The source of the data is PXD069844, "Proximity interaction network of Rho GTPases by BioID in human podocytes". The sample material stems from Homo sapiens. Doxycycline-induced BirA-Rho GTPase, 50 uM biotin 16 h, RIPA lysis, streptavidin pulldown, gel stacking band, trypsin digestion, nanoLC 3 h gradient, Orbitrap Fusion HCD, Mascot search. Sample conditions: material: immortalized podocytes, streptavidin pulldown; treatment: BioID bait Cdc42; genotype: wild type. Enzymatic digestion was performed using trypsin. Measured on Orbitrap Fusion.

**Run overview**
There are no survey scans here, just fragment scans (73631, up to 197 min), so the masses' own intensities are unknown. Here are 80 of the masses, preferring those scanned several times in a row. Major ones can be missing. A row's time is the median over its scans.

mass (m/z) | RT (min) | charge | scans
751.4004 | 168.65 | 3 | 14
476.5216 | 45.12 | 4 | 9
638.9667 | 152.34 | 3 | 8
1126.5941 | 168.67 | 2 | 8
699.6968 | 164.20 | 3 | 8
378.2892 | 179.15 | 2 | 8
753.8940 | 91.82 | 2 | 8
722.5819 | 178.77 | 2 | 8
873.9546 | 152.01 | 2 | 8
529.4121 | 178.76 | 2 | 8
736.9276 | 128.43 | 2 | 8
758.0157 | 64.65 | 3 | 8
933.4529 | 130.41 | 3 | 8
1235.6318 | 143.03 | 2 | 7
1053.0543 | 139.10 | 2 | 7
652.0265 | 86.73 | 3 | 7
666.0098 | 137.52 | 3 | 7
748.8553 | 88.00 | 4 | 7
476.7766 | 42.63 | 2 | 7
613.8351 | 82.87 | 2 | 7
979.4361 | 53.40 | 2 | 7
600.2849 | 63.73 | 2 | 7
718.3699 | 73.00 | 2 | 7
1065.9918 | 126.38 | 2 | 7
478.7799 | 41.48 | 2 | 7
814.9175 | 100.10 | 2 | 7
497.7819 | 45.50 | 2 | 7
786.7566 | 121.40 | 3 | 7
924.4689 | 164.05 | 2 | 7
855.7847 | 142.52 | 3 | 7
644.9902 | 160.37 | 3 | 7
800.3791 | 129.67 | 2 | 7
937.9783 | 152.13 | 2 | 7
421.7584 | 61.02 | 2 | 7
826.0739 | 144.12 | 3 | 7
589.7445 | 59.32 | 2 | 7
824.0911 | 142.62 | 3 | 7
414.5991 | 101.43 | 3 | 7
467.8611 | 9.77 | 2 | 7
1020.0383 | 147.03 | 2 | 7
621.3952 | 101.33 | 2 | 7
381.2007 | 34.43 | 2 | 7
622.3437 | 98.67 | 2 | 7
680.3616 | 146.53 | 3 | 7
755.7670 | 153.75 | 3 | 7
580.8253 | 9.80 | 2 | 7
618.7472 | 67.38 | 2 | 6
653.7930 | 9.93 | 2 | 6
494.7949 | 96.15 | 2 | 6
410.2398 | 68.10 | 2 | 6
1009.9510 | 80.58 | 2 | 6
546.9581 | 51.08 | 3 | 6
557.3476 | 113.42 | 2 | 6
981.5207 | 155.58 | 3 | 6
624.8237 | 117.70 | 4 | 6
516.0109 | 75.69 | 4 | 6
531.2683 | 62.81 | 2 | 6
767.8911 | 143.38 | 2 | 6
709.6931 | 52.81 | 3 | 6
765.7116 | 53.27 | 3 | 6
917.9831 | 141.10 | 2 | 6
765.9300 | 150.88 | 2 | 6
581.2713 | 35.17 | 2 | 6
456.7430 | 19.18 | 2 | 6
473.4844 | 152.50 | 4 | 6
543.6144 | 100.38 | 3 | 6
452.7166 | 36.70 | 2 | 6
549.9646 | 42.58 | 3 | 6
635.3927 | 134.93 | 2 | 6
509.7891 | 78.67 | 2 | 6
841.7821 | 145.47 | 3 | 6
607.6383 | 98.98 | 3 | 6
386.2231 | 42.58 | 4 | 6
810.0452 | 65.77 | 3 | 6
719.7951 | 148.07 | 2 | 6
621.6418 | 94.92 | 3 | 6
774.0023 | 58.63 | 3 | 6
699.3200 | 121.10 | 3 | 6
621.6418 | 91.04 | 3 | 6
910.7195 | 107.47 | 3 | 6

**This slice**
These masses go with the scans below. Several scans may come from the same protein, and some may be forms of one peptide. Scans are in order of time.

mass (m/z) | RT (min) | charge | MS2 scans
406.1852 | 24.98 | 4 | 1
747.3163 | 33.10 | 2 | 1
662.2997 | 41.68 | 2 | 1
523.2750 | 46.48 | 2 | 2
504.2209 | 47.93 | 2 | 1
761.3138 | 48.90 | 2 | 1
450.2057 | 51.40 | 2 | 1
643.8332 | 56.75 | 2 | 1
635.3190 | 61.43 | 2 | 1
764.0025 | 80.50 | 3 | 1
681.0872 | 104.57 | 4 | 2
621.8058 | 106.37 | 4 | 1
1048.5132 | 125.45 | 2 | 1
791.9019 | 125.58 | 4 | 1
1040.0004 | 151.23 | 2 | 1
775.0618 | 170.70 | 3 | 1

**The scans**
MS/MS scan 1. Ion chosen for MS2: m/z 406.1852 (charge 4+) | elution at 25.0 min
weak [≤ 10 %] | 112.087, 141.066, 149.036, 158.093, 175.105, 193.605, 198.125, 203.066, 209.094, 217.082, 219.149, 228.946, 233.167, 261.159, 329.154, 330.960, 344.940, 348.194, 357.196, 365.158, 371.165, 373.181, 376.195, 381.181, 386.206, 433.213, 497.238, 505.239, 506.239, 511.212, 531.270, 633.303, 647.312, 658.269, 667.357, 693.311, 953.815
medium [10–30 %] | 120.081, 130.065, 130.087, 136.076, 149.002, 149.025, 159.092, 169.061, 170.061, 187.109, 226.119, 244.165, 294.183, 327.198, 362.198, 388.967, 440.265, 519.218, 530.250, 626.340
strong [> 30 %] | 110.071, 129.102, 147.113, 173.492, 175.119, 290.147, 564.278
Best match: KSDTNEWNKNDDR (prob. 0.90)
Peaks accounted for:
mz,ion
112.09,imm(R-NH3)
158.09,y(1)-NH3
159.09,imm(W)
175.12,y(1)
198.13,b(2)-H2O
290.15,y(2)
381.18,y(6)++
519.22,y(4)
647.31,y(5)
658.27,b(6)-NH3

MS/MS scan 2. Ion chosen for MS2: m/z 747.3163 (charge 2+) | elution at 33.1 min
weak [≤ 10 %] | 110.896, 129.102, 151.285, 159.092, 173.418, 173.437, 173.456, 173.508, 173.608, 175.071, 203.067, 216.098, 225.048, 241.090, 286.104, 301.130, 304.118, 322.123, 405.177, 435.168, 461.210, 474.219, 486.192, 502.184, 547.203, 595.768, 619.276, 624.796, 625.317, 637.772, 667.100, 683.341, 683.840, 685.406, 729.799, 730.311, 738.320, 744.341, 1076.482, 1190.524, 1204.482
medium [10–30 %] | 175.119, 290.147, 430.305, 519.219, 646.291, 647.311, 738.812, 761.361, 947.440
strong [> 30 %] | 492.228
Compared with scan 1, the neutral mass is about 128.09 Da lighter. The peaks in common include that scan's y(1), y(2), y(4) and y(5).
Best match: SDTNEWNKNDDR (prob. 0.99)
Peaks accounted for:
mz,ion
159.09,imm(W)
175.07,a(2)
175.12,y(1)
203.07,b(2)
216.10,int. TN
286.10,b(3)-H2O
290.15,y(2)
301.13,int. WN
304.12,b(3)
405.18,y(3)
474.22,y(7)++
502.18,y(4)-NH3
519.22,y(4)
547.20,b(5)
595.77,y(9)++
637.77,y(10)-NH3++
646.29,y(10)++
647.31,y(5)
738.32,p-H2O++
738.81,p-NH3++
744.34,y(6)-NH3
761.36,y(6)
947.44,y(7)
1076.48,y(8)
1190.52,y(9)
1204.48,b(10)

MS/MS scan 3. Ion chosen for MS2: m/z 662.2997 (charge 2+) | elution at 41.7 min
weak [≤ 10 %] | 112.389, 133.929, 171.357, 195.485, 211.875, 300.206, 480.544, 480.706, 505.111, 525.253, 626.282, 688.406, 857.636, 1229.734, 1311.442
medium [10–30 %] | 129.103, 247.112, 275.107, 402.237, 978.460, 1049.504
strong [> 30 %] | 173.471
Best match: C(+58.01)LAC(+58.01)ESAKPGTK (prob. 0.90)
Peaks accounted for:
mz,ion
129.10,y(1)-H2O
247.11,a(2)
275.11,b(2)
402.24,y(4)
525.25,y(10)++
688.41,y(7)
978.46,y(9)
1049.50,y(10)

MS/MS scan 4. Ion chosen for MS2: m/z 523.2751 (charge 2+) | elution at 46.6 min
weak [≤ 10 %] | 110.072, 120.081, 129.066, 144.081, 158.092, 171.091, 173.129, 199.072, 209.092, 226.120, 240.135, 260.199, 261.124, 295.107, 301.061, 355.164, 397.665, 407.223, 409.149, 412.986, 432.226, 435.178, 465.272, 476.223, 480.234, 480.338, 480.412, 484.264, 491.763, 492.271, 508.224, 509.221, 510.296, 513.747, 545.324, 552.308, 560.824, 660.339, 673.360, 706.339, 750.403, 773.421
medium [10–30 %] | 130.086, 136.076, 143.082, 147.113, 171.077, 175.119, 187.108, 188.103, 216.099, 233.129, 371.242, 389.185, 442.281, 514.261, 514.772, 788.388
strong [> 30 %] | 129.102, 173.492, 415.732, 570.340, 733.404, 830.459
Best match: NTPYQAPVR (prob. 0.99)
Peaks accounted for:
mz,ion
136.08,imm(Y)
158.09,y(1)-NH3
175.12,y(1)
188.10,a(2)
199.07,b(2)-NH3
216.10,b(2)
233.13,int. PY-CO
261.12,int. PY
371.24,y(3)
389.19,int. PYQ
407.22,y(7)-NH3++
415.73,y(7)++
442.28,y(4)
476.22,b(4)
514.77,p-NH3++
570.34,y(5)
733.40,y(6)
830.46,y(7)

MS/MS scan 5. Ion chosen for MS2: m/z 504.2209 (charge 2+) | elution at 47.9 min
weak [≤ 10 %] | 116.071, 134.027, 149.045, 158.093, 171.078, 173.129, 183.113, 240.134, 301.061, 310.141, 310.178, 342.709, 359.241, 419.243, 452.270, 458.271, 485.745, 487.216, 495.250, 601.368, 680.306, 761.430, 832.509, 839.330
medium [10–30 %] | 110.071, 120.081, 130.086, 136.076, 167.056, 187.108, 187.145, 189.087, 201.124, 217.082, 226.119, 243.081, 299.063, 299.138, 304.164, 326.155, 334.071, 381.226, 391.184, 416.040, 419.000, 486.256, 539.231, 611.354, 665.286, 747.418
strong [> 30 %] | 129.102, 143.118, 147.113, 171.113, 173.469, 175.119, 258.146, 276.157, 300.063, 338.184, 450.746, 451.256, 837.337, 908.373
Best match: VAGDC(+58.01)LDEK (prob. 0.99)
Peaks accounted for:
mz,ion
129.10,y(1)-H2O
130.09,y(1)-NH3
143.12,a(2)
147.11,y(1)
171.11,b(2)
258.15,y(2)-H2O
276.16,y(2)
334.07,int. GDC(+58.01)
391.18,y(3)
486.26,y(4)-H2O
665.29,y(5)
837.34,y(7)
908.37,y(8)

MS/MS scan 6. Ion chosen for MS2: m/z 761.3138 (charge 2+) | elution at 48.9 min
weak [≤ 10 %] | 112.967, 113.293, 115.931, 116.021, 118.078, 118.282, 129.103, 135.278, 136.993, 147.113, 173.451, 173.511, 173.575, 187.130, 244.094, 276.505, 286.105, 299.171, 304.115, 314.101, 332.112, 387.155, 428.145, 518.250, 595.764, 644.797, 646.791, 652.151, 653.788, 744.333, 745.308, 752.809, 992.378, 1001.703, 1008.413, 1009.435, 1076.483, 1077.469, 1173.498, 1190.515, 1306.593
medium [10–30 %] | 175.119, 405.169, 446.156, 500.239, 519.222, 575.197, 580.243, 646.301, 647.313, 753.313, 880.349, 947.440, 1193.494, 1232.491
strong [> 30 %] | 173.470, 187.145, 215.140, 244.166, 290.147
Compared with scan 2, the neutral mass is about 28.00 Da heavier. Shared peaks include scan 2's y(2), y(3), y(4), y(5), y(7), y(8), y(9) and y(9)++. Moved by the same mass: scan 2's b(3) to 332.11, b(5) to 575.20, b(10) to 1232.49.
Best match: (+27.99)-SDTNEWNKNDDR (prob. 0.80) or S(+27.99)DTNEWNKNDDR (prob. 0.05)
Localization is not certain.
Peaks accounted for (first sequence):
mz,ion
175.12,y(1)
290.15,y(2)
304.12,a(3)
314.10,b(3)-H2O
332.11,b(3)
405.17,y(3)
428.15,b(4)-H2O
446.16,b(4)
519.22,y(4)
575.20,b(5)
595.76,y(9)++
647.31,y(5)
744.33,y(6)-NH3
752.81,p-NH3++
753.31,p-NH3++ isotope
947.44,y(7)
1076.48,y(8)
1173.50,y(9)-NH3
1190.52,y(9)
1232.49,b(10)

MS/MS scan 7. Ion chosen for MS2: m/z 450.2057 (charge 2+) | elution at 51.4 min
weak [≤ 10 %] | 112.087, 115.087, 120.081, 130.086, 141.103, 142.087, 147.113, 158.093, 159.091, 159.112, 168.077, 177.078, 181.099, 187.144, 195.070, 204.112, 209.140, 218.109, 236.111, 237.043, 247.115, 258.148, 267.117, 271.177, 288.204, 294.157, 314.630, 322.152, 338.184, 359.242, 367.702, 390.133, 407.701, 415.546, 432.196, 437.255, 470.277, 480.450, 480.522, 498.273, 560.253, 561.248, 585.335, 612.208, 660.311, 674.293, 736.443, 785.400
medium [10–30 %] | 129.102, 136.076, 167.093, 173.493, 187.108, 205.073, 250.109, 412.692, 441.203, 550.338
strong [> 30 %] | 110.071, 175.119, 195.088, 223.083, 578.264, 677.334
Best match: (+27.99)-GHVEC(+58.01)LR (prob. 0.85) or other (prob. 0.15)
Peaks accounted for:
mz,ion
110.07,imm(H)
112.09,imm(R-NH3)
158.09,y(1)-NH3
175.12,y(1)
195.09,a(2)
205.07,b(2)-H2O
223.08,b(2)
271.18,y(2)-NH3
288.20,y(2)
294.16,a(3)
322.15,b(3)
390.13,int. VEC(+58.01)
407.70,y(6)++
432.20,y(3)-NH3
441.20,p-H2O++
560.25,y(4)-H2O
578.26,y(4)
612.21,b(5)
660.31,y(5)-NH3
677.33,y(5)

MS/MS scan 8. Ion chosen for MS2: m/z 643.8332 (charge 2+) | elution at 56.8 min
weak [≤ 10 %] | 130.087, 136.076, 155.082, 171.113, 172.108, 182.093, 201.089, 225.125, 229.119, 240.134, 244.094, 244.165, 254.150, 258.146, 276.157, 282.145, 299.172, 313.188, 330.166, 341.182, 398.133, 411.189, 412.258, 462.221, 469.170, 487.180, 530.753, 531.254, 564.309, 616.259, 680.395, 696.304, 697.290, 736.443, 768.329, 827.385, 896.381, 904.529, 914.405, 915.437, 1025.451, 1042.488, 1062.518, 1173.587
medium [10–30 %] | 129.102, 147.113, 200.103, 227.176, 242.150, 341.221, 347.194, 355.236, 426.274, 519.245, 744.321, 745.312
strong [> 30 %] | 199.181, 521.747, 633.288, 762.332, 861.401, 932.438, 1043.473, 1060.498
Best match: LLQAVENGDAEK (prob. 0.99)
Peaks accounted for:
mz,ion
129.10,y(1)-H2O
130.09,y(1)-NH3
147.11,y(1)
171.11,int. AV
172.11,int. QA-CO
199.18,a(2)
200.10,int. QA
201.09,int. AE
227.18,b(2)
229.12,int. VE
242.15,int. LQ
244.09,int. EN
258.15,y(2)-H2O
276.16,y(2)
299.17,int. QAV
313.19,int. LQA
330.17,y(3)-NH3
347.19,y(3)
355.24,b(3)
412.26,int. LQAV
426.27,b(4)
462.22,y(4)
519.25,y(5)
521.75,y(10)-H2O++
530.75,y(10)++
531.25,y(10)++ isotope
616.26,y(6)-NH3
633.29,y(6)
744.32,y(7)-H2O
745.31,y(7)-NH3
762.33,y(7)
861.40,y(8)
932.44,y(9)
1042.49,y(10)-H2O
1043.47,y(10)-NH3
1060.50,y(10)
1173.59,y(11)

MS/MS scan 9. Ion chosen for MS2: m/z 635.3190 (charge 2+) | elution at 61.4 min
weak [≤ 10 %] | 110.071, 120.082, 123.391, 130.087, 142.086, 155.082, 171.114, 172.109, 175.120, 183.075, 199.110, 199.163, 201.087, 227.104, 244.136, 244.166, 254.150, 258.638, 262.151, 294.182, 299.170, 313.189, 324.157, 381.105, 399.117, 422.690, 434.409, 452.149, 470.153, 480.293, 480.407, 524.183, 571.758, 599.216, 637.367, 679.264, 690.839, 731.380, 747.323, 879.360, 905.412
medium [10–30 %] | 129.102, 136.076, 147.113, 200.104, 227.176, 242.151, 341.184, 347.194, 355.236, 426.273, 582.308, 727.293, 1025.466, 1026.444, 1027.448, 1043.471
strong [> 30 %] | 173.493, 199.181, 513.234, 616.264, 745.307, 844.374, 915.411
Compared with scan 8, this peptide measures about 17.03 Da lighter. The peaks in common include scan 8's b(2), b(3), b(4), y(1) and y(3). Moved by the same mass: that scan's y(6) to 616.26, y(7) to 745.31, y(8) to 844.37, y(9) to 915.41, y(10) to 1043.47.
Best match: LLQAVEN(-17.03)GDAEK (prob. 0.70) or other (prob. 0.30)
Peaks accounted for:
mz,ion
129.10,y(1)-H2O
130.09,y(1)-NH3
147.11,y(1)
171.11,int. AV
172.11,int. QA-CO
199.18,a(2)
200.10,int. QA
201.09,int. AE
227.18,b(2)
242.15,int. LQ
313.19,int. LQA
347.19,y(3)
355.24,b(3)
399.12,int. EN(-17.03)GD
422.69,y(8)++
426.27,b(4)
513.23,y(10)-H2O++
616.26,y(6)
727.29,y(7)-H2O
745.31,y(7)
844.37,y(8)
915.41,y(9)
1025.47,y(10)-H2O
1026.44,y(10)-NH3
1027.45,y(10)-NH3 isotope
1043.47,y(10)

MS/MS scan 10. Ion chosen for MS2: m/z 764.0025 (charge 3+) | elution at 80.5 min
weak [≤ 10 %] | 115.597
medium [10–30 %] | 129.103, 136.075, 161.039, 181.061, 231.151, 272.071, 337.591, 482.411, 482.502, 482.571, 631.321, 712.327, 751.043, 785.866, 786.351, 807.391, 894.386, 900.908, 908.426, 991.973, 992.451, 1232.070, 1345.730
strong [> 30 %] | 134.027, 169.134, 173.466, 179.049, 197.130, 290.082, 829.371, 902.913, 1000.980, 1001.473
Best match: C(+58.01)QPVFSFGNSEQTKDENSSK (prob. 0.90)
Peaks accounted for:
mz,ion
129.10,y(1)-H2O
134.03,a(1)
169.13,int. PV-CO
197.13,int. PV
272.07,b(2)-H2O
290.08,b(2)
712.33,y(13)++
785.87,y(14)++
807.39,y(7)
829.37,y(15)++
894.39,y(16)-NH3++
902.91,y(16)++
908.43,y(8)
991.97,y(18)-H2O++
992.45,y(18)-NH3++
1000.98,y(18)++
1001.47,y(18)++ isotope

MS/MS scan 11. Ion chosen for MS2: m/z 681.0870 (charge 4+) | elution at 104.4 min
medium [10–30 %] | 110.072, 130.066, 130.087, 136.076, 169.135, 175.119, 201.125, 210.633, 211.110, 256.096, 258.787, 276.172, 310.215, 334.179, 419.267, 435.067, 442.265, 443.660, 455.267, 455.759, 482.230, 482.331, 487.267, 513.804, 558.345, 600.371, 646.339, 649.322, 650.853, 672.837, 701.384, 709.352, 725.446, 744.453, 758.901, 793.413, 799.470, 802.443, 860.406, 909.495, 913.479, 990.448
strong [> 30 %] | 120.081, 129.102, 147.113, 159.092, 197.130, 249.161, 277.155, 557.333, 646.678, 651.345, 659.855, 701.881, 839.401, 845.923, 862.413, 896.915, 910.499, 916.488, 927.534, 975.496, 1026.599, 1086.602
Best match: FKPVIGTWDC(+58.01)DTC(+58.01)LVQNKPEAIK (prob. 0.99)
Peaks accounted for:
mz,ion
120.08,imm(F)
129.10,y(1)-H2O
130.09,y(1)-NH3
147.11,y(1)
159.09,imm(W)
276.17,b(2)
310.22,int. PVI
442.27,y(4)-H2O
455.27,b(4)-NH3
455.76,y(8)-NH3++
513.80,y(9)++
557.33,y(5)
650.85,y(11)++
701.38,y(12)++
701.88,y(12)++ isotope
725.45,b(7)-H2O
758.90,y(13)++
799.47,y(7)
839.40,y(14)++
896.92,y(15)++
910.50,y(8)-NH3
927.53,y(8)
1026.60,y(9)
Likely co-fragmented peptide: YLGINSDGLVVGR/2 at m/z 681.87, with y(1) 175.12, b(2) 277.16, b(3) 334.18, y(8) 802.44, y(9) 916.49, y(11) 1086.60

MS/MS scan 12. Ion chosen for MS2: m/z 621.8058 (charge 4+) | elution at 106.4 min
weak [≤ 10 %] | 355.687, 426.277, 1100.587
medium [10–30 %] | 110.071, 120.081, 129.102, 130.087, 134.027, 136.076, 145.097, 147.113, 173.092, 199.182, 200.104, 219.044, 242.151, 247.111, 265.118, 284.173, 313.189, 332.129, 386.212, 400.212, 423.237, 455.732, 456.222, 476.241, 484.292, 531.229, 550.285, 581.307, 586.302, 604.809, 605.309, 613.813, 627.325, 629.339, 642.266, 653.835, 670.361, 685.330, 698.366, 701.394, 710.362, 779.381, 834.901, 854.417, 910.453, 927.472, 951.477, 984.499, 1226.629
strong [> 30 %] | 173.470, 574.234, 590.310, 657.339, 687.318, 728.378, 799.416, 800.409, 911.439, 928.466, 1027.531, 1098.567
Best match: TALHYAAAQGC(+58.01)LQAVQILC(+58.01)EHK (prob. 0.99)
Peaks accounted for:
mz,ion
110.07,imm(H)
129.10,y(1)-H2O
130.09,y(1)-NH3
136.08,imm(Y)
145.10,a(2)
147.11,y(1)
173.09,b(2)
200.10,int. AQ
219.04,int. GC(+58.01)
242.15,int. LQ
284.17,y(2)
313.19,int. LQA
332.13,int. GC(+58.01)L
355.69,b(7)-H2O++
400.21,b(8)++
423.24,b(4)
455.73,b(9)-NH3++
456.22,y(7)-NH3++
574.23,y(4)
586.30,b(5)
604.81,y(10)-H2O++
605.31,y(10)-NH3++
613.81,y(10)++
657.34,b(6)
670.36,y(11)++
687.32,y(5)
710.36,b(7)-H2O
728.38,b(7)
779.38,y(13)++
799.42,b(8)
800.41,y(6)
834.90,y(14)-NH3++
910.45,b(9)-NH3
911.44,y(7)-NH3
927.47,b(9)
928.47,y(7)
984.50,b(10)
1027.53,y(8)
1098.57,y(9)
1226.63,y(10)

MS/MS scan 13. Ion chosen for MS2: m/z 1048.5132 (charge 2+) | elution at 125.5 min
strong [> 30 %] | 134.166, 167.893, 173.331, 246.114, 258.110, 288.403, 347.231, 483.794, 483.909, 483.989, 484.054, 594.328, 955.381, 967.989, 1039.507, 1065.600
Best match: QEIEC(+58.01)QNQEYSLLLSIK (prob. 0.60) or other (prob. 0.40)
Peaks accounted for:
mz,ion
258.11,b(2)
347.23,y(3)
1039.51,p-H2O++
1065.60,y(9)

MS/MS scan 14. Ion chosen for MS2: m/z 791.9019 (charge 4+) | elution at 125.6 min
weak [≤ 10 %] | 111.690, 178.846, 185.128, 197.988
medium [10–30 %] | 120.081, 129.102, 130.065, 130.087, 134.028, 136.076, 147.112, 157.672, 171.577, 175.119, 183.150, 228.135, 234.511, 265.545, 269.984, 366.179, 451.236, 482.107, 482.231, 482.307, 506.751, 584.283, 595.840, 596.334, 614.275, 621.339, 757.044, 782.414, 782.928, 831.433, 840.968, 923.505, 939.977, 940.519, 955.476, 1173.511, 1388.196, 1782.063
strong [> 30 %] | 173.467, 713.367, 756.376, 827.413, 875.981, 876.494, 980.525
Best match: (+27.99)-TALHYAAAQGC(+58.01)LQAVQILC(+58.01)EHKSPINLK (prob. 0.25) or T(+27.99)ALHYAAAQGC(+58.01)LQAVQILC(+58.01)EHKSPINLK (prob. 0.05) or other (prob. 0.70)
Localization is not certain.
Peaks accounted for (first sequence):
mz,ion
129.10,y(1)-H2O
130.09,y(1)-NH3
136.08,imm(Y)
147.11,y(1)
451.24,b(4)
506.75,b(10)++
756.38,b(7)
782.41,y(13)-NH3++
827.41,b(8)
875.98,y(15)++
955.48,b(9)
1173.51,b(11)

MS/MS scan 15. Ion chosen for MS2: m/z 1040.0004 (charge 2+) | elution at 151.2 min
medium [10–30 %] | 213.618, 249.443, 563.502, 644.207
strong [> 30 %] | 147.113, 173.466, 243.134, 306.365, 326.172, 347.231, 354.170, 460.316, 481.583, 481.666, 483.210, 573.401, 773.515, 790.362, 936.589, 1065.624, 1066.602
Best match: (-17.03)-QEIEC(+58.01)QNQEYSLLLSIK (prob. 0.99)
Peaks accounted for:
mz,ion
147.11,y(1)
243.13,int. EI
326.17,a(3)
347.23,y(3)
354.17,b(3)
460.32,y(4)
483.21,b(4)
573.40,y(5)
773.52,y(7)
936.59,y(8)
1065.62,y(9)

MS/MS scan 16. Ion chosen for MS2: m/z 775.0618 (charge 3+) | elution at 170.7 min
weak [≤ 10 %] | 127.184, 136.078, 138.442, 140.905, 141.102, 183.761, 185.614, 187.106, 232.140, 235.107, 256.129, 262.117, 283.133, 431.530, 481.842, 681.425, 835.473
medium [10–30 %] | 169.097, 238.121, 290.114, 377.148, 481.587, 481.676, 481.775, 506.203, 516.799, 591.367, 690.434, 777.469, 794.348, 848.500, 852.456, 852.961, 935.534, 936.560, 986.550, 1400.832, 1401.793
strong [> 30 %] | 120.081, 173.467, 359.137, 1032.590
Best match: (+27.99)-GGFSFGNVEPASLPSASVFVLGR (prob. 0.40) or other (prob. 0.60)
Peaks accounted for:
mz,ion
120.08,imm(F)
141.10,int. PA-CO
169.10,int. PA
232.14,y(2)
235.11,int. FS
238.12,int. PAS-H2O
256.13,int. PAS
262.12,a(3)
290.11,b(3)
359.14,b(4)-H2O
377.15,b(4)
506.20,b(5)-H2O
516.80,y(10)++
591.37,y(5)
690.43,y(6)
777.47,y(7)
794.35,b(8)
848.50,y(8)
935.53,y(9)
1032.59,y(10)

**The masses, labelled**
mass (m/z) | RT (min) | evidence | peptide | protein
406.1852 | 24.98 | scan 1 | KSDTNEWNKNDDR | RAI14
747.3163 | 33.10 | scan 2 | SDTNEWNKNDDR | RAI14
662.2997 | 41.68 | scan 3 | C(+58.01)LAC(+58.01)ESAKPGTK | NUP153
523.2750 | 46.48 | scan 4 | NTPYQAPVR | NUP153
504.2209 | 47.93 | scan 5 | VAGDC(+58.01)LDEK | LRRC59
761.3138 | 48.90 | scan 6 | (+27.99)-SDTNEWNKNDDR (site uncertain) | RAI14
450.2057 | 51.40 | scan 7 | (+27.99)-GHVEC(+58.01)LR | RAI14
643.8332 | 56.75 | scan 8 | LLQAVENGDAEK | RAI14
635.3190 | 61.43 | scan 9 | LLQAVEN(-17.03)GDAEK (uncertain) | RAI14, if the peptide is right
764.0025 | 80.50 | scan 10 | C(+58.01)QPVFSFGNSEQTKDENSSK | NUP153
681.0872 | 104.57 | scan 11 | FKPVIGTWDC(+58.01)DTC(+58.01)LVQNKPEAIK | NUP153
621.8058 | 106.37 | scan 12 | TALHYAAAQGC(+58.01)LQAVQILC(+58.01)EHK | RAI14
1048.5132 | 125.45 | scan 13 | QEIEC(+58.01)QNQEYSLLLSIK (uncertain) | KRT9 (or a close relative), a contaminant, if the peptide is right
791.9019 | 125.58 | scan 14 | (+27.99)-TALHYAAAQGC(+58.01)LQAVQILC(+58.01)EHKSPINLK (only a guess) | RAI14, if the peptide is right
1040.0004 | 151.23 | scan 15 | (-17.03)-QEIEC(+58.01)QNQEYSLLLSIK | KRT9 (or a close relative), a contaminant
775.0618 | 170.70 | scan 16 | (+27.99)-GGFSFGNVEPASLPSASVFVLGR (only a guess) | NUP153, if the peptide is right

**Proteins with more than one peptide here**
- Scans 1, 2, 6, 7, 8 and 12: 5 peptides of Ankycorbin (RAI14, Q9P0K7). These scans cover residues 10-34, 64-70 and 121-142 of its 980 residues. Scans 9 and 14 may belong here too.
- Scans 3, 4, 10 and 11: 4 peptides of Nuclear pore complex protein Nup153 (NUP153, P49790). These scans cover residues 280-288, 719-741, 871-882 and 1129-1148 of its 1475 residues. Scan 16 may belong here too.